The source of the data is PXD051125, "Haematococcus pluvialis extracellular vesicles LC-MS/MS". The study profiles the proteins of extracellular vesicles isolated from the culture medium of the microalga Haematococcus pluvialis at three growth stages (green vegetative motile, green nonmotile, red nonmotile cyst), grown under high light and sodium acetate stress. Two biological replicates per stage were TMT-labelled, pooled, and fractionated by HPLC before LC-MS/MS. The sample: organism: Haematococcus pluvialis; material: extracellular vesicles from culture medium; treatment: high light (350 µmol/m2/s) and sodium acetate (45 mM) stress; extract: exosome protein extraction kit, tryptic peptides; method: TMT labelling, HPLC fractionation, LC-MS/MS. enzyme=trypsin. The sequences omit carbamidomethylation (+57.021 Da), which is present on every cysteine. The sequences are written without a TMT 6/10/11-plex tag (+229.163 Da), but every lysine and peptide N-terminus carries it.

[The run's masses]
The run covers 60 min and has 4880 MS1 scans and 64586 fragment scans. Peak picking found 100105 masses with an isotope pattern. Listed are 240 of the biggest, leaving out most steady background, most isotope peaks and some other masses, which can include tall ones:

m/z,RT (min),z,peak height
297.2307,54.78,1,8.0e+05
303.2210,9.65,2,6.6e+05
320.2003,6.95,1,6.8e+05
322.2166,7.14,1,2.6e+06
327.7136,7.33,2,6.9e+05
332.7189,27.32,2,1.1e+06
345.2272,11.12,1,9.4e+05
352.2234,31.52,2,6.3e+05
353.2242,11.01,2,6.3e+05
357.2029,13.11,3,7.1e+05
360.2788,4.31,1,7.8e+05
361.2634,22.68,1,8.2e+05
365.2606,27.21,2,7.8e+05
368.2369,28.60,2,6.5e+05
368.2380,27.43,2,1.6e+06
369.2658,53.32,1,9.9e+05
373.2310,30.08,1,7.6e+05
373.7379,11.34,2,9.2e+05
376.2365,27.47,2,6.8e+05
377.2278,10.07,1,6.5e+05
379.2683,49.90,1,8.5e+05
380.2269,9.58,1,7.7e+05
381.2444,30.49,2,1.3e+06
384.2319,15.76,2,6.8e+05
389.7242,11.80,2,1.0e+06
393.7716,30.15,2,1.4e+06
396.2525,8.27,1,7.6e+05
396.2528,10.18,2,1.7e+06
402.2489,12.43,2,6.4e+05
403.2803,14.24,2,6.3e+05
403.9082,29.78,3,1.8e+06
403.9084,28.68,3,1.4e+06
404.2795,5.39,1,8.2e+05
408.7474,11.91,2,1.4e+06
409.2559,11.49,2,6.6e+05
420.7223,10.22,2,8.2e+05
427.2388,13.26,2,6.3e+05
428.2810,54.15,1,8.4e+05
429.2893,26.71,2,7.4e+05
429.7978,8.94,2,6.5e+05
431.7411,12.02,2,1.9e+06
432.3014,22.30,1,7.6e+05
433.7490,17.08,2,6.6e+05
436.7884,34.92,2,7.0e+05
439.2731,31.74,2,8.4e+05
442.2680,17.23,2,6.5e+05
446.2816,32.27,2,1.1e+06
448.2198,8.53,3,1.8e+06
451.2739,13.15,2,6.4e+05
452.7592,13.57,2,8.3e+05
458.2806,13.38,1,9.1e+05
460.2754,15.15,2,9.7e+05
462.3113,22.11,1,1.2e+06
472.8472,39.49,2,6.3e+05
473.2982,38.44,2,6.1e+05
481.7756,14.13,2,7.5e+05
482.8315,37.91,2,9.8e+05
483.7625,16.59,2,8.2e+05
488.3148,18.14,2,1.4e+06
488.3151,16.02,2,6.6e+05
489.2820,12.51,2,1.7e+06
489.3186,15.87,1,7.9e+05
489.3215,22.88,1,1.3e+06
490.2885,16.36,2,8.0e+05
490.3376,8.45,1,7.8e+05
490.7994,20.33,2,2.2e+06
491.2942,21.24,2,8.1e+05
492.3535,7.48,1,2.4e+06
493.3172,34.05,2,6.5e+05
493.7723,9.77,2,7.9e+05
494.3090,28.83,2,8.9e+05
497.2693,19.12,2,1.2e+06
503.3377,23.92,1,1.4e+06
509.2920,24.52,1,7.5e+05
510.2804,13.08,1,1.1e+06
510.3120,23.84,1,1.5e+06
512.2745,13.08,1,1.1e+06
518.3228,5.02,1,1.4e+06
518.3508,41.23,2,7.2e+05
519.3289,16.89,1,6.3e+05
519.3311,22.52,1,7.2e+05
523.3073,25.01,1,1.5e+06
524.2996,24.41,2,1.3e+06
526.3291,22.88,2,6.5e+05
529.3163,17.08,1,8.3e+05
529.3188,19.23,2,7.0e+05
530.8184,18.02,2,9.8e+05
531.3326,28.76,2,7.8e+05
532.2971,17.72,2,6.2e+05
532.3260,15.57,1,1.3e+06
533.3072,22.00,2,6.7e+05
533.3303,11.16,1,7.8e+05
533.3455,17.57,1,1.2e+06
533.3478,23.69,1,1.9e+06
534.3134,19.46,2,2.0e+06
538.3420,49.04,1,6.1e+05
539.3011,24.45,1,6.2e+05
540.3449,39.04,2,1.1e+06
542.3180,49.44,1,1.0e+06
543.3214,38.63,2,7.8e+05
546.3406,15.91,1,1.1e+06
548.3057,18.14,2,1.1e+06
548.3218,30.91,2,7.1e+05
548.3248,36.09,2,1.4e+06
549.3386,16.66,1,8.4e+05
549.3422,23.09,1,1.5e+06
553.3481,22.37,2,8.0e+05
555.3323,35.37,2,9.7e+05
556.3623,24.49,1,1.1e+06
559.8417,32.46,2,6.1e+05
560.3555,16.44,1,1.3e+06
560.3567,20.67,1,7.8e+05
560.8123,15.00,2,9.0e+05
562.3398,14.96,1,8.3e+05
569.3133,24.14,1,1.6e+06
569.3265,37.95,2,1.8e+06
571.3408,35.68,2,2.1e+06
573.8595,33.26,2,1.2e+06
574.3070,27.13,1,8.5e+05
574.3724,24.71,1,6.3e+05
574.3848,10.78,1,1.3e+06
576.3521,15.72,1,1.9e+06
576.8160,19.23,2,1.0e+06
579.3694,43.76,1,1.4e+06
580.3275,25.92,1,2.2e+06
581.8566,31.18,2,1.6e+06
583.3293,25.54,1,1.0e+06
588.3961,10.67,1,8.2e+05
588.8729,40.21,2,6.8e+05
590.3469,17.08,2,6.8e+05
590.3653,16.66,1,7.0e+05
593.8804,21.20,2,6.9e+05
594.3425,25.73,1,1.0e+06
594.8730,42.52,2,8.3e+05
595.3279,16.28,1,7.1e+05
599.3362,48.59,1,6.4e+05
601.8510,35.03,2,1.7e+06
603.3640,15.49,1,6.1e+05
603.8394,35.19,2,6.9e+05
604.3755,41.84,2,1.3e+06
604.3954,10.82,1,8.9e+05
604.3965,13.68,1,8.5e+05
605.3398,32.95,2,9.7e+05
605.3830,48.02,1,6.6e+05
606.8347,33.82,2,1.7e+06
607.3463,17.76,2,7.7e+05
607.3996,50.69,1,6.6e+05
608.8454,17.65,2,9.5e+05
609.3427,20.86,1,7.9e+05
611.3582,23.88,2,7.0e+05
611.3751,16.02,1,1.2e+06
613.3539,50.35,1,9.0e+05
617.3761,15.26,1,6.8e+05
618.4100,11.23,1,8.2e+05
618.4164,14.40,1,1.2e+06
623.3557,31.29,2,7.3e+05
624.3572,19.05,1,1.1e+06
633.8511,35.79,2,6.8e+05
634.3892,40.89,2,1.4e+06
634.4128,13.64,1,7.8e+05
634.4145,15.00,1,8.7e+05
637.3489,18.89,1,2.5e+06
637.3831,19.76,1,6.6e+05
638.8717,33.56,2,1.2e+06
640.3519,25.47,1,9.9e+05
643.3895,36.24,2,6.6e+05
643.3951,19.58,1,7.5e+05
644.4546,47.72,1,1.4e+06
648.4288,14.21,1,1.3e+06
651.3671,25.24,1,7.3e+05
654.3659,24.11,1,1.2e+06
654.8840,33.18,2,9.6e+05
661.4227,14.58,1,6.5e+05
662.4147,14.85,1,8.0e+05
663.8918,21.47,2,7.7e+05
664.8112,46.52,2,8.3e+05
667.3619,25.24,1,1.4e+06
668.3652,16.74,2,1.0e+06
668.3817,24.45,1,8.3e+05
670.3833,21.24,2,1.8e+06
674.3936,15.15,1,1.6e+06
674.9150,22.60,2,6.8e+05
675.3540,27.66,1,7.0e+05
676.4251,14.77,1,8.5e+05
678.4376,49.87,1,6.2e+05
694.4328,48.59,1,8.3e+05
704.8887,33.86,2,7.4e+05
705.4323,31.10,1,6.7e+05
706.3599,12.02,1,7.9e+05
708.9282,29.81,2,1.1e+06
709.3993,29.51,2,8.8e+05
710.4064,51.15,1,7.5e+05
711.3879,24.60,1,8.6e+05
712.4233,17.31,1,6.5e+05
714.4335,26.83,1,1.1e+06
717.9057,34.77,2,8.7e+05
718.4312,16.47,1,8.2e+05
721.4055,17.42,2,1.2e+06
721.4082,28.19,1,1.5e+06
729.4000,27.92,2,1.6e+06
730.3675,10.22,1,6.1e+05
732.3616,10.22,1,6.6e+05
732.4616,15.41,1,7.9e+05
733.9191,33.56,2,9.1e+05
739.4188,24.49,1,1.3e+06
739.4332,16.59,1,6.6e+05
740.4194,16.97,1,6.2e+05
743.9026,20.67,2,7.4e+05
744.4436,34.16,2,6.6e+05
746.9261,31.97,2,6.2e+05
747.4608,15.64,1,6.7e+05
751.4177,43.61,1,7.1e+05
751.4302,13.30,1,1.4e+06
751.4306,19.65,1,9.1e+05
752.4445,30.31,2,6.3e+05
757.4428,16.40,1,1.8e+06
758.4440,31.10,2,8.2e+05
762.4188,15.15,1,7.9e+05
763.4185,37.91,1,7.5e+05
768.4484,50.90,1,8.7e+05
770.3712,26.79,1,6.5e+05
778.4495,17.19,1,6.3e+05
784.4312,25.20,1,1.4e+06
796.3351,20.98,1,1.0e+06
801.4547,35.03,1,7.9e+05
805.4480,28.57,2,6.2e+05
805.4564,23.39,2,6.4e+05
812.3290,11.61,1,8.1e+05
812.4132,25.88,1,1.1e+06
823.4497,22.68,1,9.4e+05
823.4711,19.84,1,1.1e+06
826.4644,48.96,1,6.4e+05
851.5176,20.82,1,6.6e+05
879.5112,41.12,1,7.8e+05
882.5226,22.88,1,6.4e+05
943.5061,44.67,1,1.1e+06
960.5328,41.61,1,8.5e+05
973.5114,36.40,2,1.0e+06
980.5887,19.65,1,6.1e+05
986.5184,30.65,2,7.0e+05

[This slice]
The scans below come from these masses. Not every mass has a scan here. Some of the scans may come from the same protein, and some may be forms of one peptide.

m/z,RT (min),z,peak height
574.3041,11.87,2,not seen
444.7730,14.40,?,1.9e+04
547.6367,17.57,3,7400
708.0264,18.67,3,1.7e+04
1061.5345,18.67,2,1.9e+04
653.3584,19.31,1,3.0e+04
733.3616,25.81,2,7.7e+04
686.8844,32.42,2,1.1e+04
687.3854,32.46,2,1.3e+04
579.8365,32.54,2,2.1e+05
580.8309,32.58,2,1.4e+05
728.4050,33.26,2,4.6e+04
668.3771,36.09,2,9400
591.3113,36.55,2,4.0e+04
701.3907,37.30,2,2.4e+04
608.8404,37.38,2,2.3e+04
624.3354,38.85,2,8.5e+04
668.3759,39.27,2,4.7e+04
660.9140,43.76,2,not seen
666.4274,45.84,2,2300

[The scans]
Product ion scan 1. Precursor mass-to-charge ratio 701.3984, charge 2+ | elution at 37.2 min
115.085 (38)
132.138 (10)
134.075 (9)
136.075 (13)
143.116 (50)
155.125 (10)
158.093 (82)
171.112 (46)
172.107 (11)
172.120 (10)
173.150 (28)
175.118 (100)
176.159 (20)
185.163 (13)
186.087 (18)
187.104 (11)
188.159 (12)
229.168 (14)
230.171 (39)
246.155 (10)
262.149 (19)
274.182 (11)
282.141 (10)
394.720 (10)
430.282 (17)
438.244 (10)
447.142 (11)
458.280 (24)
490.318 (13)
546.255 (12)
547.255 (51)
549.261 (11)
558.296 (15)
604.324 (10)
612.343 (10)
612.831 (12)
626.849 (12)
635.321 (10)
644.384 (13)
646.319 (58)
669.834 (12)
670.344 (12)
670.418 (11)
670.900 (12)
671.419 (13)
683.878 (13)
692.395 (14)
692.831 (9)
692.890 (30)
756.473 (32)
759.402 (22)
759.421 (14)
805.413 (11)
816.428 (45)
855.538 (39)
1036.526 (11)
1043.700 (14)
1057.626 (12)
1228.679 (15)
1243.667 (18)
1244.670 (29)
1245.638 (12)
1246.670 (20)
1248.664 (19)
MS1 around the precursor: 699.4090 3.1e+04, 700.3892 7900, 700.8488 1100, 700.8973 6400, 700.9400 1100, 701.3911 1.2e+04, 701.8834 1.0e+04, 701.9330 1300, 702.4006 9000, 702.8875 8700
ID: DSDVIGIQGLR, fair, 65%
Protein: TMP-TENI domain-containing protein (HaLaN_12774, A0A699Z2T5, Haematococcus lacustris), if the peptide is right
Fragment assignments: 175.118 y1, 756.473 y7, 855.538 y8, 547.255 b3, 646.319 b4, 759.402 b5, 816.428 b6, 158.093 y1-NH3, 692.395 precursor-H2O++, 692.890 precursor-NH3++, 230.171 whole tag

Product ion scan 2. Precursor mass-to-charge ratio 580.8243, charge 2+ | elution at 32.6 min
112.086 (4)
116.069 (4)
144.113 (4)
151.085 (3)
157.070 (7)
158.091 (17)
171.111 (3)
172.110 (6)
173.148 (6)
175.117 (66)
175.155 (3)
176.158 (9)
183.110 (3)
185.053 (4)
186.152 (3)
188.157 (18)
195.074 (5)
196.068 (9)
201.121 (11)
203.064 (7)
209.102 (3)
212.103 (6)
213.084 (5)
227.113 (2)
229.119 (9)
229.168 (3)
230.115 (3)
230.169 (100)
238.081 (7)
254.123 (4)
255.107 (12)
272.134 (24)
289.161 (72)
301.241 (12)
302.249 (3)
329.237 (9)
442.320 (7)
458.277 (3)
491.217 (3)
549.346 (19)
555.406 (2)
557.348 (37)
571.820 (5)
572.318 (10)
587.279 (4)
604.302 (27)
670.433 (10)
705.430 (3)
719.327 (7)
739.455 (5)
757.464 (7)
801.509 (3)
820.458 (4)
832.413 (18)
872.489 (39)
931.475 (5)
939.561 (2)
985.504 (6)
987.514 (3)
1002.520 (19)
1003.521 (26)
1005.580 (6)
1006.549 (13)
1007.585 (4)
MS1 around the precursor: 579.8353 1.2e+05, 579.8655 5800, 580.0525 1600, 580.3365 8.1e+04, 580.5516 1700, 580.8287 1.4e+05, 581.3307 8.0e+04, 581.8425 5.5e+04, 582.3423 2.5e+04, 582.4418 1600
ID: VLDLSDNR, firm, 99%
Protein: Uncharacterized protein (HaLaN_14976, A0A699ZH38, Haematococcus lacustris)
Fragment assignments: 175.117 y1, 289.161 y2, 491.217 y4, 604.302 y5, 719.327 y6, 832.413 y7, 329.237 b1, 442.320 b2, 557.348 b3, 670.433 b4, 757.464 b5, 872.489 b6, 158.091 y1-NH3, 272.134 y2-NH3, 587.279 y5-NH3, 739.455 b5-H2O, 301.241 a1, 571.820 precursor-H2O++, 572.318 precursor-NH3++, 183.110 LS-H2O internal, 185.053 SD-H2O internal, 201.121 LS internal, 203.064 SD internal, 229.119 LD internal, 112.086 imm(R-NH3), 230.169 whole tag

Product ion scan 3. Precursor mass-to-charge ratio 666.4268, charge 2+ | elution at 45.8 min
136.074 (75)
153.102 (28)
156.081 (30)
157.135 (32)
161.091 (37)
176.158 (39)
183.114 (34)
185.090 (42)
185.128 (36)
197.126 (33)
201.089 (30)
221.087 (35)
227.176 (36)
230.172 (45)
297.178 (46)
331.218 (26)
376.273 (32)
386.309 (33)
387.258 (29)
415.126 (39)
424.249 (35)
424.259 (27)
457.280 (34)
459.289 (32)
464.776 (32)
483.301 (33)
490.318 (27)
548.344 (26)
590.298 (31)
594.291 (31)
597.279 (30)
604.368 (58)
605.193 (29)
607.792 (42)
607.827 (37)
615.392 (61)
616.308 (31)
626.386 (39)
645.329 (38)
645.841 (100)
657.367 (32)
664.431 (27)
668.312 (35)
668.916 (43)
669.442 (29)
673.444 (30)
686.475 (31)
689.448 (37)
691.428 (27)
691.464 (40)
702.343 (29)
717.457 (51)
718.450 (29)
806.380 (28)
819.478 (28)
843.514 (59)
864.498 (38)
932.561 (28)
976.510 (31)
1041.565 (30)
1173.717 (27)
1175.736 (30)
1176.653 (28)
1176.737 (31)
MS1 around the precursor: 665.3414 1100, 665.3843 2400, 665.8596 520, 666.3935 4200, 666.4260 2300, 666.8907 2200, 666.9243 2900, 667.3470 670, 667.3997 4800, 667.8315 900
ID: GIFGLPAAK, speculative, 30%
Protein: PAP_fibrillin domain-containing protein (HaLaN_07595, A0A699YRU2, Haematococcus lacustris), if the peptide is right
Fragment assignments: 376.273 y1, 615.392 y4, 932.561 y7, 604.368 b4, 717.457 b5, 689.448 a5

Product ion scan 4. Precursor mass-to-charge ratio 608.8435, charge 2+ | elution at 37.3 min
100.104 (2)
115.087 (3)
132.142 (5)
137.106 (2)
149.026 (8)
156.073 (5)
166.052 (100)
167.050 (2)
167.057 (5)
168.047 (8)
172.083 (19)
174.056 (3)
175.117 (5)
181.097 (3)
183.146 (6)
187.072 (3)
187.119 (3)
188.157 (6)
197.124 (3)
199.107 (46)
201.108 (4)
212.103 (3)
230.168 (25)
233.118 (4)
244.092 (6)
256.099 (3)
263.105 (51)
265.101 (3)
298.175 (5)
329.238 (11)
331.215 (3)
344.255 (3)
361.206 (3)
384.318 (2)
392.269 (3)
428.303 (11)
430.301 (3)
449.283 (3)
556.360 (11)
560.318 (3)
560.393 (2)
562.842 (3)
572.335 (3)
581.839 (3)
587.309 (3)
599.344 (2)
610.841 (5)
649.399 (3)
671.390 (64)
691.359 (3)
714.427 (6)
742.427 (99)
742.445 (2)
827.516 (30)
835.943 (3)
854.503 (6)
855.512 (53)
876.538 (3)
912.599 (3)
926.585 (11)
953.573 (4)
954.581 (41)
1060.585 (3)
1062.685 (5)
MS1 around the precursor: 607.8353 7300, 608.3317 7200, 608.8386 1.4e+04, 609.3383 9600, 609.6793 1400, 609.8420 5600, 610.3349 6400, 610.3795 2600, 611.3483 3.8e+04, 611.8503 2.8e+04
ID: VVQDAIVPM[Oxidation], firm, 99%
Protein: Importin N-terminal domain-containing protein (HaLaN_19738, A0A699ZJ15, Haematococcus lacustris)
Fragment assignments: 166.052 y1, 263.105 y2, 329.238 b1, 428.303 b2, 556.360 b3, 671.390 b4, 742.427 b5, 855.512 b6, 954.581 b7, 199.107 y2-CH4SO, 298.175 y3-CH4SO, 714.427 a5, 827.516 a6, 926.585 a7, 187.072 DA internal, 244.092 QD internal, 230.168 whole tag, 167.057 y1 isotope

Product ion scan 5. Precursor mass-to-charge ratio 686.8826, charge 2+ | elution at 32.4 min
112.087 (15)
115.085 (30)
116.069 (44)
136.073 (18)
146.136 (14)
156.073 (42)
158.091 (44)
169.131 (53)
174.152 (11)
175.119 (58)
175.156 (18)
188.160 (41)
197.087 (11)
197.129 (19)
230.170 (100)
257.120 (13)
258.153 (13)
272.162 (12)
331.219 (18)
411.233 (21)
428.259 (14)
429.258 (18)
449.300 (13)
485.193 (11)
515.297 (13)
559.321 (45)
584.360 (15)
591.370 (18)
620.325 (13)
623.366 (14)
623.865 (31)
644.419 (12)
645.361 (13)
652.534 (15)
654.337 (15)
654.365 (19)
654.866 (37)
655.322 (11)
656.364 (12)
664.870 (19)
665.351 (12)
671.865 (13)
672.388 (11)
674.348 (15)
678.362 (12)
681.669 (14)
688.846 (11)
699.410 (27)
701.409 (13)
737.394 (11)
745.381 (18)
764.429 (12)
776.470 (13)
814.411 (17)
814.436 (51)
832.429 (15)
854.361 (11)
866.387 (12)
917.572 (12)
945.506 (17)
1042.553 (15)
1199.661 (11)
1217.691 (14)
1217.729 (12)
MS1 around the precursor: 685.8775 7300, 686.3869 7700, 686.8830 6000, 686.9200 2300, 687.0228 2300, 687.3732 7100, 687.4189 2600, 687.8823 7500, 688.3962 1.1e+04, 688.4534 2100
ID: TLDDASLPVGR, firm, 99%
Protein: Pherophorin domain-containing protein (HaLaN_21283, A0A699ZNA5, Haematococcus lacustris)
Fragment assignments: 175.119 y1, 428.259 y4, 699.410 y7, 814.436 y8, 331.219 b1, 559.321 b3, 674.348 b4, 745.381 b5, 832.429 b6, 945.506 b7, 1042.553 b8, 158.091 y1-NH3, 411.233 y4-NH3, 814.411 b6-H2O, 678.362 precursor-NH3++, 112.087 imm(R-NH3), 230.170 whole tag

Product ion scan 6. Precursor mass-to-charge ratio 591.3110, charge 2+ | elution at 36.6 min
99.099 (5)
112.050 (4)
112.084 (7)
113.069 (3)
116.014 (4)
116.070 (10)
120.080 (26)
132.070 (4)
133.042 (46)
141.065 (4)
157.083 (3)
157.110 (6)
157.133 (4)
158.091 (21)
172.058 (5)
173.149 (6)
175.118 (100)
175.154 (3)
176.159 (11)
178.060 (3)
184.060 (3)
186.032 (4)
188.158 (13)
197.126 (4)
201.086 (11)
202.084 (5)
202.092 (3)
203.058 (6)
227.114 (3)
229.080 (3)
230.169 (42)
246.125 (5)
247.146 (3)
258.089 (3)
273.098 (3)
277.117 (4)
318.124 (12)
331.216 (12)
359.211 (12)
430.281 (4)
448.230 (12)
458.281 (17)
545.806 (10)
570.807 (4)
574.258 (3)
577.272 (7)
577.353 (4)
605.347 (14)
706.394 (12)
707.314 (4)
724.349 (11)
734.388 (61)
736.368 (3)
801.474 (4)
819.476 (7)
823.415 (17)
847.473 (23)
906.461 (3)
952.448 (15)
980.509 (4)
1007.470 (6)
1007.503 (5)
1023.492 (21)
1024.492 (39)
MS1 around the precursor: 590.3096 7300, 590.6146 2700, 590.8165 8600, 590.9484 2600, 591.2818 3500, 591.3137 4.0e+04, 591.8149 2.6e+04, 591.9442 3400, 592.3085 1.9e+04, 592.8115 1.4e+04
ID: EVFELCR, firm, 99%
Protein: Uncharacterized protein (HaLaN_28858, A0A6A0ABI3, Haematococcus lacustris)
Fragment assignments: 175.118 y1, 448.230 y3, 577.272 y4, 823.415 y6, 359.211 b1, 458.281 b2, 605.347 b3, 734.388 b4, 847.473 b5, 1007.503 b6, 158.091 y1-NH3, 318.124 y2-NH3, 707.314 y5-NH3, 331.216 a1, 430.281 a2, 577.353 a3, 706.394 a4, 819.476 a5, 277.117 FE internal, 120.080 imm(F), 133.042 imm(C(cam)), 230.169 whole tag

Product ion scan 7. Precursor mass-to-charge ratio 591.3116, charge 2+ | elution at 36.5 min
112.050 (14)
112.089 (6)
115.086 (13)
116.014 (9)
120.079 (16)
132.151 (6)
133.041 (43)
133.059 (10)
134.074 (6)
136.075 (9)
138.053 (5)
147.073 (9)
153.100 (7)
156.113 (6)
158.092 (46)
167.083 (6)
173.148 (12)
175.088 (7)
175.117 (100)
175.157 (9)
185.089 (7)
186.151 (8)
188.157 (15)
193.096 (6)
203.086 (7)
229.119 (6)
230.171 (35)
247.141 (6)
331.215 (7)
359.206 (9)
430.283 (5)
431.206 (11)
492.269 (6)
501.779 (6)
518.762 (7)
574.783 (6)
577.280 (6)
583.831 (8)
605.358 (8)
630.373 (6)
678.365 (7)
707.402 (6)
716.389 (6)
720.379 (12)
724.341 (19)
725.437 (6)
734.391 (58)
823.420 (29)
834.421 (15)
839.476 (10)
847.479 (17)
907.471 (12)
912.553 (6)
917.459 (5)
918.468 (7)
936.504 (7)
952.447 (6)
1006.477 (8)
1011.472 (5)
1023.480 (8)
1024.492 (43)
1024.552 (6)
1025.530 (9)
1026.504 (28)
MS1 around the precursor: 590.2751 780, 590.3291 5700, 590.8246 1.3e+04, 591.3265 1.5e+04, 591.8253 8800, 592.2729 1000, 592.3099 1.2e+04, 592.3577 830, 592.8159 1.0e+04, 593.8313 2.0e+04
Same precursor as scan 6 and at about the same time. Shared peaks include scan 6's b1, b3, b4, b5, y1, y4 and y6.
ID: EVFELCR, good, 95%
Protein: Uncharacterized protein (HaLaN_28858, A0A6A0ABI3, Haematococcus lacustris)
Fragment assignments: 175.117 y1, 577.280 y4, 724.341 y5, 823.420 y6, 359.206 b1, 605.358 b3, 734.391 b4, 847.479 b5, 158.092 y1-NH3, 431.206 y3-NH3, 716.389 b4-H2O, 331.215 a1, 430.283 a2, 120.079 imm(F), 230.171 whole tag

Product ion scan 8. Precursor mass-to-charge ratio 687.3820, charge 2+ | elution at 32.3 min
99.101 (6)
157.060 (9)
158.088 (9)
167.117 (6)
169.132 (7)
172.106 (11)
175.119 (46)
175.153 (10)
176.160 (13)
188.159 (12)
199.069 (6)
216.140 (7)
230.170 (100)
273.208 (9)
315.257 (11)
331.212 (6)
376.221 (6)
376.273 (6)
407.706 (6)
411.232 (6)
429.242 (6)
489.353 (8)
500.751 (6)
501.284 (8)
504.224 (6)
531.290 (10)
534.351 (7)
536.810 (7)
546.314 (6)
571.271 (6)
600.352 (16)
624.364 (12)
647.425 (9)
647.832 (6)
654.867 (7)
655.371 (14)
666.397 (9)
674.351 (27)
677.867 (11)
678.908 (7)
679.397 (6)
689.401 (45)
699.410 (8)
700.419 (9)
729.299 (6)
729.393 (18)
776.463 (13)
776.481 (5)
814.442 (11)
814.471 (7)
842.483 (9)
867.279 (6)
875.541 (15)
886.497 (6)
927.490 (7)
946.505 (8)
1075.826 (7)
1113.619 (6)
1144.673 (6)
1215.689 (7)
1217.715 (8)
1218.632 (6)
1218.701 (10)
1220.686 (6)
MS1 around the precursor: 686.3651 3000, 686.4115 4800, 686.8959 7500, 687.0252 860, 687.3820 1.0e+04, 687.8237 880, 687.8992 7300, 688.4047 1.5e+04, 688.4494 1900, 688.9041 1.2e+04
ID: TLDDASLPVGR selected as M+1, tentative, 55%
Protein: Pherophorin domain-containing protein (HaLaN_21283, A0A699ZNA5, Haematococcus lacustris), if the peptide is right
Fragment assignments: 175.119 y1, 699.410 y7, 814.442 y8, 331.212 b1, 674.351 b4, 158.088 y1-NH3, 411.232 y4-NH3, 927.490 b7-H2O, 677.867 precursor-H2O++, 230.170 whole tag, 700.419 y7 isotope

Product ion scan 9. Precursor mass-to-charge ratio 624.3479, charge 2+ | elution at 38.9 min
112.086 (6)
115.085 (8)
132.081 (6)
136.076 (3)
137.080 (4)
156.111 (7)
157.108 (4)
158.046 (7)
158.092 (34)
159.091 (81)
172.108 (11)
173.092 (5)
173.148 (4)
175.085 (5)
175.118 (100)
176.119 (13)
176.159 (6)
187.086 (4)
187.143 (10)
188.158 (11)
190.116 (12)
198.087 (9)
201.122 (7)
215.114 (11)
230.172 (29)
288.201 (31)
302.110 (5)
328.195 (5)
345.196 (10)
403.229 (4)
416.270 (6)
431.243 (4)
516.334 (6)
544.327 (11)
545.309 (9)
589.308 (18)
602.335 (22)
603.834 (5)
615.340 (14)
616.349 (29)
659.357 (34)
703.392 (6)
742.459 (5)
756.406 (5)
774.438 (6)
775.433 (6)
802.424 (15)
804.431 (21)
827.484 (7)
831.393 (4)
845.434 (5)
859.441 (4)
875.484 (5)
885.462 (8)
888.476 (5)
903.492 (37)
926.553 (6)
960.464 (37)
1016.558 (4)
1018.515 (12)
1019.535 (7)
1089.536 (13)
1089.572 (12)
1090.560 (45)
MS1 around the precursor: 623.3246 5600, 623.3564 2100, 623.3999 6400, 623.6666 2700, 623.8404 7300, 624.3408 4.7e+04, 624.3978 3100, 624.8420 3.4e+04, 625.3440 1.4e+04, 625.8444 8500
ID: DVTAWTIGR, firm, 98%
Protein: Importin N-terminal domain-containing protein (HaLaN_19738, A0A699ZJ15, Haematococcus lacustris)
Fragment assignments: 175.118 y1, 703.392 y6, 804.431 y7, 345.196 b1, 545.309 b3, 616.349 b4, 802.424 b5, 903.492 b6, 1016.558 b7, 157.108 y1-H2O, 158.092 y1-NH3, 215.114 y2-NH3, 328.195 y3-NH3, 885.462 b6-H2O, 416.270 a2, 774.438 a5, 875.484 a6, 615.340 precursor-H2O++, 173.092 TA internal, 201.122 VT internal, 112.086 imm(R-NH3), 159.091 imm(W), 230.172 whole tag
Further peaks fit a co-eluting peptide: GSGIDWDLR [z=2] - 288.201 y2, 403.229 y3, 431.243 b3, 544.327 b4, 589.308 y4, 659.357 b5, 845.434 b6, 960.464 b7

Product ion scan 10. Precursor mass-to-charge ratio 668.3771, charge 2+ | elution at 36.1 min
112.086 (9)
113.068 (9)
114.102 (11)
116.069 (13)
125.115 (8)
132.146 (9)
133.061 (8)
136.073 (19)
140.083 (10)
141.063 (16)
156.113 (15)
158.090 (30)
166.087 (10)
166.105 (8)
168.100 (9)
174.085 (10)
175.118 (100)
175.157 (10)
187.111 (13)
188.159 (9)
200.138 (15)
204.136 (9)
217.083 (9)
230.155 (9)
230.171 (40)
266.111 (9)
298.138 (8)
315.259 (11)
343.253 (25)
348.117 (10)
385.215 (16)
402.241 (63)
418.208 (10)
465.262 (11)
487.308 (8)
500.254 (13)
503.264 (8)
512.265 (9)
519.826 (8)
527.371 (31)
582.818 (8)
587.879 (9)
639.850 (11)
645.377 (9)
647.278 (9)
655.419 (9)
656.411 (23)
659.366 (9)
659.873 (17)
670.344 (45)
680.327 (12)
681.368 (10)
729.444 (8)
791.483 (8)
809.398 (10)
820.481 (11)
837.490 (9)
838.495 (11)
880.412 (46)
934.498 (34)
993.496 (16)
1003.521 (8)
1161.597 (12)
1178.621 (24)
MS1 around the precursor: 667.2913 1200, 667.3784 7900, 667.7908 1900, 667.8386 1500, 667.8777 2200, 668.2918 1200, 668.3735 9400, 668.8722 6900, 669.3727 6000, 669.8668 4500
ID: LIAEYDNIR, firm, 98%
Protein: RuBisCO large subunit-binding protein subunit alpha (HaLaN_25499, A0A699ZXN2, Haematococcus lacustris)
Fragment assignments: 175.118 y1, 402.241 y3, 680.327 y5, 880.412 y7, 993.496 y8, 343.253 b1, 527.371 b3, 656.411 b4, 934.498 b6, 158.090 y1-NH3, 385.215 y3-NH3, 315.259 a1, 659.366 precursor-H2O++, 112.086 imm(R-NH3), 136.073 imm(Y), 230.171 whole tag

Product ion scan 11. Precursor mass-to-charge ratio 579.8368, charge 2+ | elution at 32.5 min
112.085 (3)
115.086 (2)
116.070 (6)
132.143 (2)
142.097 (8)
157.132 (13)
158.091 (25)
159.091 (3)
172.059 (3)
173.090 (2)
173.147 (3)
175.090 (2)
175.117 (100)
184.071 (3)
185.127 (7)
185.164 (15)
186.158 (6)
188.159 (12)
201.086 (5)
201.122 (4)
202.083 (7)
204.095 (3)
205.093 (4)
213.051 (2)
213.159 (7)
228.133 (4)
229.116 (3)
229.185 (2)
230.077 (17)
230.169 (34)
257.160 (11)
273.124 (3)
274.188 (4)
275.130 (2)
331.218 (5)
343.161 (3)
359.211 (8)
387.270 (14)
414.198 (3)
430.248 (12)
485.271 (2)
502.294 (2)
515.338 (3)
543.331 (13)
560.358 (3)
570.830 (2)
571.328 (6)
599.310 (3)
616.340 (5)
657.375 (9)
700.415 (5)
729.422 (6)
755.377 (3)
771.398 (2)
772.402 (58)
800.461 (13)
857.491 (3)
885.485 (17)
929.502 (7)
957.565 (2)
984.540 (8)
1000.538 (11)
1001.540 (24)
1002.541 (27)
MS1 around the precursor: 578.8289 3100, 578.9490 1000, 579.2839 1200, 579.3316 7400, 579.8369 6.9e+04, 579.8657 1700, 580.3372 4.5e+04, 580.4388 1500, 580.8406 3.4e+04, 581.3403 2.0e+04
ID: EAINDLVR, firm, 99%
Protein: Importin N-terminal domain-containing protein (HaLaN_19738, A0A699ZJ15, Haematococcus lacustris)
Fragment assignments: 175.117 y1, 274.188 y2, 387.270 y3, 502.294 y4, 616.340 y5, 729.422 y6, 800.461 y7, 359.211 b1, 430.248 b2, 543.331 b3, 657.375 b4, 772.402 b5, 885.485 b6, 158.091 y1-NH3, 257.160 y2-NH3, 485.271 y4-NH3, 599.310 y5-NH3, 755.377 b5-NH3, 331.218 a1, 515.338 a3, 857.491 a6, 570.830 precursor-H2O++, 571.328 precursor-NH3++, 157.132 AI-CO internal, 185.127 AI internal, 185.164 LV-CO internal, 201.122 DL-CO internal, 202.083 ND-CO internal, 213.159 LV internal, 228.133 IN internal, 229.116 DL internal, 230.077 ND internal, 343.161 IND internal, 414.198 AIND internal, 112.085 imm(R-NH3), 230.169 whole tag

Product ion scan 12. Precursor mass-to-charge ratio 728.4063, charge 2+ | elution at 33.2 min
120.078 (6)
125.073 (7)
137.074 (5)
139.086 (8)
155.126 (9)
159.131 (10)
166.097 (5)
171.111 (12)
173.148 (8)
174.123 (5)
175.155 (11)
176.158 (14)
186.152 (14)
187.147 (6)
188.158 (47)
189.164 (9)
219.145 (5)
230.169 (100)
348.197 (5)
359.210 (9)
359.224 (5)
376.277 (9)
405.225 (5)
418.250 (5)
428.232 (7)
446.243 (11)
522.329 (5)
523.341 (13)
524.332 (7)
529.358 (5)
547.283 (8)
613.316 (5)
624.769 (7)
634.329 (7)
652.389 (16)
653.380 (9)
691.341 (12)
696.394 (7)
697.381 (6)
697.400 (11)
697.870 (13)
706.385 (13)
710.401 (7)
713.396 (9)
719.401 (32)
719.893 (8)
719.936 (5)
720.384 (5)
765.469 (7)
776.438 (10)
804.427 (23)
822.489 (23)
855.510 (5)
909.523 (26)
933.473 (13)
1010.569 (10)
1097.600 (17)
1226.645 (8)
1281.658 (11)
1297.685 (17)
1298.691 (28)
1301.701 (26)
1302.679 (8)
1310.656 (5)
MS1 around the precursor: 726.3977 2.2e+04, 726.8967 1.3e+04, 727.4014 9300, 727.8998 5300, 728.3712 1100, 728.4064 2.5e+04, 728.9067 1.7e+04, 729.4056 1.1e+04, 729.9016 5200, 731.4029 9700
ID: ESTSGLEFK, firm, 99%
Protein: MPN domain-containing protein (HaLaN_22039, A0A699ZZI4, Haematococcus lacustris)
Fragment assignments: 376.277 y1, 523.341 y2, 652.389 y3, 765.469 y4, 822.489 y5, 909.523 y6, 1010.569 y7, 1097.600 y8, 359.210 b1, 446.243 b2, 547.283 b3, 634.329 b4, 691.341 b5, 804.427 b6, 933.473 b7, 428.232 b2-H2O, 418.250 a2, 776.438 a6, 719.401 precursor-H2O++, 719.893 precursor-NH3++, 120.078 imm(F), 230.169 whole tag

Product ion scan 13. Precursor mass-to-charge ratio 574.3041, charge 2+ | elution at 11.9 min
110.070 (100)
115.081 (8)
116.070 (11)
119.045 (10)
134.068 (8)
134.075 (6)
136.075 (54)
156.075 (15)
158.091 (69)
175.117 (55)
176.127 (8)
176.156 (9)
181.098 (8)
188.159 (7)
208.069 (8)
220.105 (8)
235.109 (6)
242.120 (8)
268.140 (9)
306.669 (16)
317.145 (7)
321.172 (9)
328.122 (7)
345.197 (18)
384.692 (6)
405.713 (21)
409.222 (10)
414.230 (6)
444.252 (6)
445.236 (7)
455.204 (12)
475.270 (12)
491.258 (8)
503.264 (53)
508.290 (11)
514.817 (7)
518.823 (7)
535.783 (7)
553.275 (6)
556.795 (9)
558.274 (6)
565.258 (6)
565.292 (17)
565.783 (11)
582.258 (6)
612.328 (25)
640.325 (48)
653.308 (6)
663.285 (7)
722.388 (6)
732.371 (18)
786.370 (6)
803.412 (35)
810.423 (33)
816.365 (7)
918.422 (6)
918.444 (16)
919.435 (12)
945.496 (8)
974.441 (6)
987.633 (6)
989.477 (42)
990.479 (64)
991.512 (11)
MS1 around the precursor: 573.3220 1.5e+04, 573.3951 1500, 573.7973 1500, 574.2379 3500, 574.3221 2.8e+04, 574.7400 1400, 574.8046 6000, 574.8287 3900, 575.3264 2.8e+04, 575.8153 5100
ID: DASHVAYR, firm, 99%
Protein: Importin N-terminal domain-containing protein (HaLaN_19738, A0A699ZJ15, Haematococcus lacustris)
Fragment assignments: 175.117 y1, 409.222 y3, 508.290 y4, 732.371 y6, 803.412 y7, 345.197 b1, 503.264 b3, 640.325 b4, 810.423 b6, 405.713 b6++, 158.091 y1-NH3, 491.258 y4-NH3, 475.270 a3, 612.328 a4, 565.292 precursor-H2O++, 565.783 precursor-NH3++, 110.070 imm(H), 136.075 imm(Y)

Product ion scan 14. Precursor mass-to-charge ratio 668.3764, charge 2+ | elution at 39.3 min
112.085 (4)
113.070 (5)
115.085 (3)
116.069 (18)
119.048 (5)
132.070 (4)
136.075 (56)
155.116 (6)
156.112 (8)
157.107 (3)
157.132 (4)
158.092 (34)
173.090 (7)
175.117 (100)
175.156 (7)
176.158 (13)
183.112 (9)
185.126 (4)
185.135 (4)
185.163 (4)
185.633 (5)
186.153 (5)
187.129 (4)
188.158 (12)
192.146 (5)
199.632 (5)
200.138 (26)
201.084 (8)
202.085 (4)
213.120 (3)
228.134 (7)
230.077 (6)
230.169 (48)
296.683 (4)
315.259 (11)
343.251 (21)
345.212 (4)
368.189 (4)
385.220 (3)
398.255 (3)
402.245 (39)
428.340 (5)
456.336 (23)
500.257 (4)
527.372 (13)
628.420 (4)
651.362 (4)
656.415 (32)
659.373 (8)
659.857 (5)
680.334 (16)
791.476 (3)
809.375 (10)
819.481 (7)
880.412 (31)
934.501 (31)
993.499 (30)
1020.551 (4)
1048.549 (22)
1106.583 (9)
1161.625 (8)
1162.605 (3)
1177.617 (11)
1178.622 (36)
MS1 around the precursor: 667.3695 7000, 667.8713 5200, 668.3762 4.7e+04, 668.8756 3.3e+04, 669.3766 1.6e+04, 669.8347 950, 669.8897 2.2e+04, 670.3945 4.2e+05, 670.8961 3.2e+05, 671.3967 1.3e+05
Same precursor as scan 10, but 3 min later. Shared peaks include that scan's b3, b4, b6, y1, y3, y5, y7 and y8.
ID: LIAEYDNIR, firm, 99%
Protein: RuBisCO large subunit-binding protein subunit alpha (HaLaN_25499, A0A699ZXN2, Haematococcus lacustris)
Fragment assignments: 175.117 y1, 402.245 y3, 680.334 y5, 809.375 y6, 880.412 y7, 993.499 y8, 343.251 b1, 456.336 b2, 527.372 b3, 656.415 b4, 819.481 b5, 934.501 b6, 1048.549 b7, 1161.625 b8, 157.107 y1-H2O, 158.092 y1-NH3, 385.220 y3-NH3, 315.259 a1, 428.340 a2, 628.420 a4, 1020.551 a7, 659.373 precursor-H2O++, 659.857 precursor-NH3++, 157.132 IA-CO internal, 173.090 AE-CO internal, 185.126 IA internal, 200.138 NI-CO internal, 201.084 AE internal, 228.134 NI internal, 230.077 DN internal, 136.075 imm(Y), 230.169 whole tag

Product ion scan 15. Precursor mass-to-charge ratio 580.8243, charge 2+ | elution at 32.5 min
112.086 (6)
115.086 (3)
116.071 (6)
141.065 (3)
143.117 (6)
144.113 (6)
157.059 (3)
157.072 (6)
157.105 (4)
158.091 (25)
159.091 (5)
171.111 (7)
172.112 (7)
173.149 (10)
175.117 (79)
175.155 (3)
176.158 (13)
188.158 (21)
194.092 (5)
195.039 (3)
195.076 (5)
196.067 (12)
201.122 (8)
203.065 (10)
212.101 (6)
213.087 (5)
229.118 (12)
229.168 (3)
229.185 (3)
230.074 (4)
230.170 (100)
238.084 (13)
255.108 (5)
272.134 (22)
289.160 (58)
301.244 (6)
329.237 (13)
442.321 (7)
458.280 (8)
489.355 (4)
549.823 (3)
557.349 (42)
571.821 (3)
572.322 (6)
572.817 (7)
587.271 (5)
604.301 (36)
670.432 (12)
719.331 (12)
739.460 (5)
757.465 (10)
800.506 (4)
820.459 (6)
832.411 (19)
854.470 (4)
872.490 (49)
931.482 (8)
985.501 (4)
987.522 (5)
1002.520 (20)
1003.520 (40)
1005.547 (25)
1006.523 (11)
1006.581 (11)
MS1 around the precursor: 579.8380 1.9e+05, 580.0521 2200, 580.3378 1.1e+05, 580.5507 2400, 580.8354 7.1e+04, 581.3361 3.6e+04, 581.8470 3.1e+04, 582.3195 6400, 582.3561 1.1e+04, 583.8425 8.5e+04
The same precursor as scan 2 and at about the same time. The peaks in common include that scan's b4, b5, b6, y1, y2, y5, y6 and y7.
ID: VLDLSDNR, firm, 99%
Protein: Uncharacterized protein (HaLaN_14976, A0A699ZH38, Haematococcus lacustris)
Fragment assignments: 175.117 y1, 289.160 y2, 604.301 y5, 719.331 y6, 832.411 y7, 329.237 b1, 442.321 b2, 557.349 b3, 670.432 b4, 757.465 b5, 872.490 b6, 158.091 y1-NH3, 272.134 y2-NH3, 587.271 y5-NH3, 739.460 b5-H2O, 854.470 b6-H2O, 301.244 a1, 571.821 precursor-H2O++, 201.122 LS internal, 203.065 SD internal, 229.118 LD internal, 230.074 DN internal, 112.086 imm(R-NH3), 230.170 whole tag

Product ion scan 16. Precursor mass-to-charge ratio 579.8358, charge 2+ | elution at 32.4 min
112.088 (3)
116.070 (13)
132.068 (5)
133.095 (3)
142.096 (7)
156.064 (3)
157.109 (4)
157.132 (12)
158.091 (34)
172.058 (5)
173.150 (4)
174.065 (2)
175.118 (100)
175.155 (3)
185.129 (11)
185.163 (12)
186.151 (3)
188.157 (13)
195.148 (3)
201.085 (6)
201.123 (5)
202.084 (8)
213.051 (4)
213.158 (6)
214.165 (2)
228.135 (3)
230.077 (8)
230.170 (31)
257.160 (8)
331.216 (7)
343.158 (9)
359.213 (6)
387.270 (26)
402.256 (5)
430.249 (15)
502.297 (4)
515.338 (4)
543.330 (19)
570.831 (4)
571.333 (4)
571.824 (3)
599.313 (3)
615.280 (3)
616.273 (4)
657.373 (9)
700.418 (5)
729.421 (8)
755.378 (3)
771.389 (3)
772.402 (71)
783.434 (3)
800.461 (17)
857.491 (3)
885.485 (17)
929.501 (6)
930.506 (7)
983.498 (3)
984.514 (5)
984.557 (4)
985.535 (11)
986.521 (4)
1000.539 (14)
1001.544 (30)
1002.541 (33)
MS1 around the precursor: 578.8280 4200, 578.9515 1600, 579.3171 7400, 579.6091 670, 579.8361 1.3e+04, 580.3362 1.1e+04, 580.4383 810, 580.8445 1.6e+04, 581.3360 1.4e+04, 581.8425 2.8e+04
Same precursor as scan 11 and at about the same time. Shared peaks include that scan's b4, b5, b6, y1, y3, y4, y6 and y7.
ID: EAINDLVR, firm, 99%
Protein: Importin N-terminal domain-containing protein (HaLaN_19738, A0A699ZJ15, Haematococcus lacustris)
Fragment assignments: 175.118 y1, 387.270 y3, 502.297 y4, 729.421 y6, 800.461 y7, 359.213 b1, 430.249 b2, 543.330 b3, 657.373 b4, 772.402 b5, 885.485 b6, 984.557 b7, 157.109 y1-H2O, 158.091 y1-NH3, 257.160 y2-NH3, 599.313 y5-NH3, 783.434 y7-NH3, 755.378 b5-NH3, 331.216 a1, 402.256 a2, 515.338 a3, 857.491 a6, 570.831 precursor-H2O++, 157.132 AI-CO internal, 185.129 AI internal, 185.163 LV-CO internal, 213.158 LV internal, 228.135 IN internal, 230.077 ND internal, 343.158 IND internal, 230.170 whole tag, 571.333 precursor-H2O++ isotope

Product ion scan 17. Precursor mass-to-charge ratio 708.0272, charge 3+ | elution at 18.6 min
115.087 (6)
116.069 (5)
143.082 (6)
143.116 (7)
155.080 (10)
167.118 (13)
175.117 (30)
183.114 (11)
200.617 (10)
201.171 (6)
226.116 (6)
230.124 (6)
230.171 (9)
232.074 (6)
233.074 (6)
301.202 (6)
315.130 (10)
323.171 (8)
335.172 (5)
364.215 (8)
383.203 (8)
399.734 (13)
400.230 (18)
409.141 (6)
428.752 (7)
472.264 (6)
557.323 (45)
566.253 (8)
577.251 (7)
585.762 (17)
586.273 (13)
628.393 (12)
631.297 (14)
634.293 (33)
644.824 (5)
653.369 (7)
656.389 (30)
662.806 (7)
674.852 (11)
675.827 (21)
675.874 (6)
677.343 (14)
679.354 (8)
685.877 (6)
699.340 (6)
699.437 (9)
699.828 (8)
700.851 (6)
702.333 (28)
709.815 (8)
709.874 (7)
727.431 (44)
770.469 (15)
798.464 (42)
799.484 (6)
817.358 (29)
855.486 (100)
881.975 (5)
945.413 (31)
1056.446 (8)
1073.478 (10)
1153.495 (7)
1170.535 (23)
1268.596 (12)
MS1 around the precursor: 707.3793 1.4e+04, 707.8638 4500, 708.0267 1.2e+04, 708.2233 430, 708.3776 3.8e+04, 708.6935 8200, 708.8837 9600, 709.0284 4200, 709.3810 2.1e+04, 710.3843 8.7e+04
ID: NQALAAWAGGGCGMGDK, good, 90%
Protein: Uncharacterized protein (HaLaN_31623, A0A6A0AHG9, Haematococcus lacustris)
Fragment assignments: 679.354 y4, 662.806 y11++, 472.264 b2, 656.389 b4, 727.431 b5, 798.464 b6, 628.393 a4, 770.469 a6, 702.333 precursor-NH3+++, 230.171 whole tag

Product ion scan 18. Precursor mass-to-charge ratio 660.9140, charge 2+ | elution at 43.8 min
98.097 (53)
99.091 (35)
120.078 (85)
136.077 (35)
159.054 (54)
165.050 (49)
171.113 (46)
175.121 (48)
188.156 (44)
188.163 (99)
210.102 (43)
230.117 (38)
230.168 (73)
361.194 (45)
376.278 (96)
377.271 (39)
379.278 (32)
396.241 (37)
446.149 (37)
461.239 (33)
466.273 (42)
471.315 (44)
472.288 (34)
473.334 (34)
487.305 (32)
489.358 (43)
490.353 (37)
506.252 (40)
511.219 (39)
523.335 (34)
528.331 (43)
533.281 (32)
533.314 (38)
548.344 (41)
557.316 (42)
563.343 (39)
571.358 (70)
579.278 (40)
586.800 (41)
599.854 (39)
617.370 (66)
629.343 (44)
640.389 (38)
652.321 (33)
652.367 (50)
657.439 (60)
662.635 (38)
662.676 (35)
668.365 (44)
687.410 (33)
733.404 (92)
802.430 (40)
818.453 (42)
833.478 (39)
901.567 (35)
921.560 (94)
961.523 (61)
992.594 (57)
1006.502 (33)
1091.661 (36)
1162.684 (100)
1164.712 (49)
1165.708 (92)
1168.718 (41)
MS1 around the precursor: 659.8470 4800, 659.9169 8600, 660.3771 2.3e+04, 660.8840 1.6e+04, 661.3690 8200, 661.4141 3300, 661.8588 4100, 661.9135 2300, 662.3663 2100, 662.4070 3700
ID: VAFGEVLK, fair, 65%
Protein: Uncharacterized protein (HaLaN_24932, A0A6A0A315, Haematococcus lacustris), if the peptide is right
Fragment assignments: 376.278 y1, 489.358 y2, 921.560 y6, 992.594 y7, 733.404 b5, 120.078 imm(F), 230.168 whole tag

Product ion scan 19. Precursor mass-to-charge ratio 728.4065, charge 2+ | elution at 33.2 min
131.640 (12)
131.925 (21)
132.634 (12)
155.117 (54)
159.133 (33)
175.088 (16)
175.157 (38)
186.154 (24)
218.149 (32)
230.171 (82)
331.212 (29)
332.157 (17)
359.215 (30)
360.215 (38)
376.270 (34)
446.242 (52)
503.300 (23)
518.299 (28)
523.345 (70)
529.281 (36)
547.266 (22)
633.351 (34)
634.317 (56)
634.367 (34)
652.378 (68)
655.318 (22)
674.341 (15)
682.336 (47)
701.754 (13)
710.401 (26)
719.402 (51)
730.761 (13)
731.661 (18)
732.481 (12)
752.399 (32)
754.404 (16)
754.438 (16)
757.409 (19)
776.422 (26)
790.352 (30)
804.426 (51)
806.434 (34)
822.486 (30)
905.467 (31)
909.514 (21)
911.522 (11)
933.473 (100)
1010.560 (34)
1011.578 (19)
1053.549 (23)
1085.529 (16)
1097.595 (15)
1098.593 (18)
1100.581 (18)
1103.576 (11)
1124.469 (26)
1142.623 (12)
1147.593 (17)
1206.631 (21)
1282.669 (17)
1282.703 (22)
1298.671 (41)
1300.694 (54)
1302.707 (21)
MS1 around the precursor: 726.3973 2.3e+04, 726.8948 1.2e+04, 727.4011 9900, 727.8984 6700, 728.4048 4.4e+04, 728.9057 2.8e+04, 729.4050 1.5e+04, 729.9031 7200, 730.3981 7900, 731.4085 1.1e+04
The same precursor as scan 12 and at about the same time. The peaks in common include that scan's b7, y1, y2, y3, y5, y6, y7 and y8.
ID: ESTSGLEFK, firm, 99%
Protein: MPN domain-containing protein (HaLaN_22039, A0A699ZZI4, Haematococcus lacustris)
Fragment assignments: 376.270 y1, 523.345 y2, 652.378 y3, 822.486 y5, 909.514 y6, 1010.560 y7, 1097.595 y8, 359.215 b1, 446.242 b2, 634.317 b4, 804.426 b6, 933.473 b7, 634.367 y3-H2O, 529.281 b3-H2O, 331.212 a1, 905.467 a7, 719.402 precursor-H2O++, 1098.593 y8 isotope

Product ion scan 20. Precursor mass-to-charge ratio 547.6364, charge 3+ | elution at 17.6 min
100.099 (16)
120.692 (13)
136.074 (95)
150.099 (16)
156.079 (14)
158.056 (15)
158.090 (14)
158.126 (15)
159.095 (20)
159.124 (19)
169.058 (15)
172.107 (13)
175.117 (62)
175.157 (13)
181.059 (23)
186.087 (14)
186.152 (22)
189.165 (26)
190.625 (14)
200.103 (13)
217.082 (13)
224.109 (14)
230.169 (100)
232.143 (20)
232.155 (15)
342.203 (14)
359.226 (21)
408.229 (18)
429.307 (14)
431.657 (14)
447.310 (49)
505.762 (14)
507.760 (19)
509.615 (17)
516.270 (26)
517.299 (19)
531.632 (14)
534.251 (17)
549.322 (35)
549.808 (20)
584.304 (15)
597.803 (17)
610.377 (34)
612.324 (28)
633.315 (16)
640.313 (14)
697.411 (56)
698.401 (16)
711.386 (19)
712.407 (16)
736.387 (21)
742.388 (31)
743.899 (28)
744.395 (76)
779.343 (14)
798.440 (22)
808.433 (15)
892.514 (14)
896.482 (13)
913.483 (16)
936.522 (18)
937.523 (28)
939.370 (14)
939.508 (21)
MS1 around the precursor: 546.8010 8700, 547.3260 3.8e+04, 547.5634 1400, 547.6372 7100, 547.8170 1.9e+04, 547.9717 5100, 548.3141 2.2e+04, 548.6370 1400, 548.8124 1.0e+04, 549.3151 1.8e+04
ID: RNEVSESYAK, fair, 70%
Protein: ATP synthase-delta chain (HaLaN_26065, A0A6A0A5C8, Haematococcus lacustris), if the peptide is right
Fragment assignments: 447.310 y2, 610.377 y3, 697.411 y4, 913.483 y6, 408.229 b5++, 516.270 b7++, 597.803 b8++, 633.315 b9++, 808.433 y5-H2O, 612.324 b3-NH3, 711.386 b4-NH3, 798.440 b5-NH3, 507.760 b7-NH3++, 136.074 imm(Y), 230.169 whole tag

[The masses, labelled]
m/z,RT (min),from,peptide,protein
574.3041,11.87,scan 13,DASHVAYR,Importin N-terminal domain-containing protein (A0A699ZJ15)
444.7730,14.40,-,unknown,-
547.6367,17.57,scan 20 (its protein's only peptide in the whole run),RNEVSESYAK (uncertain),"ATP synthase-delta chain (A0A6A0A5C8), if the peptide is right (rests on one peptide)"
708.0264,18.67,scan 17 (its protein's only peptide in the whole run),NQALAAWAGGGCGMGDK,Uncharacterized protein (A0A6A0AHG9) (rests on one peptide)
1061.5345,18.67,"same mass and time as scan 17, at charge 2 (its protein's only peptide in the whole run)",NQALAAWAGGGCGMGDK,Uncharacterized protein (A0A6A0AHG9) (rests on one peptide)
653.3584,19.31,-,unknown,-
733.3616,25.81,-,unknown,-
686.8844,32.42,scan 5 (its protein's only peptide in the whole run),TLDDASLPVGR,Pherophorin domain-containing protein (A0A699ZNA5) (rests on one peptide)
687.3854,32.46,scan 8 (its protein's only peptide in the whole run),TLDDASLPVGR selected as M+1 (uncertain),"Pherophorin domain-containing protein (A0A699ZNA5), if the peptide is right (rests on one peptide)"
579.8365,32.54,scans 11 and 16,EAINDLVR,Importin N-terminal domain-containing protein (A0A699ZJ15)
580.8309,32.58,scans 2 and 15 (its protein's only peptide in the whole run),VLDLSDNR,Uncharacterized protein (A0A699ZH38) (rests on one peptide)
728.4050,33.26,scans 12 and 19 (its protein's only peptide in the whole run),ESTSGLEFK,MPN domain-containing protein (A0A699ZZI4) (rests on one peptide)
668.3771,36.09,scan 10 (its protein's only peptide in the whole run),LIAEYDNIR,RuBisCO large subunit-binding protein subunit alpha (A0A699ZXN2) (rests on one peptide)
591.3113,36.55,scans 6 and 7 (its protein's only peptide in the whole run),EVFELCR,Uncharacterized protein (A0A6A0ABI3) (rests on one peptide)
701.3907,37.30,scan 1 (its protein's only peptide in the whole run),DSDVIGIQGLR (uncertain),"TMP-TENI domain-containing protein (A0A699Z2T5), if the peptide is right (rests on one peptide)"
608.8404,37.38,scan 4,VVQDAIVPM[Oxidation],Importin N-terminal domain-containing protein (A0A699ZJ15)
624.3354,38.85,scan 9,DVTAWTIGR,Importin N-terminal domain-containing protein (A0A699ZJ15)
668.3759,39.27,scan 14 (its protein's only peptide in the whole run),LIAEYDNIR,RuBisCO large subunit-binding protein subunit alpha (A0A699ZXN2) (rests on one peptide)
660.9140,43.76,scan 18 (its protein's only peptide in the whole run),VAFGEVLK (uncertain),"Uncharacterized protein (A0A6A0A315), if the peptide is right (rests on one peptide)"
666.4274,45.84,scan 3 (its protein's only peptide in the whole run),GIFGLPAAK (only a guess),"PAP_fibrillin domain-containing protein (A0A699YRU2), if the peptide is right (rests on one peptide)"

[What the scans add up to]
- Scans 4, 9, 11, 13 and 16: 4 peptides of Importin N-terminal domain-containing protein (HaLaN_19738, A0A699ZJ15, Haematococcus lacustris). These scans cover residues 56-64, 128-136, 169-176 and 230-237 of its 589 residues.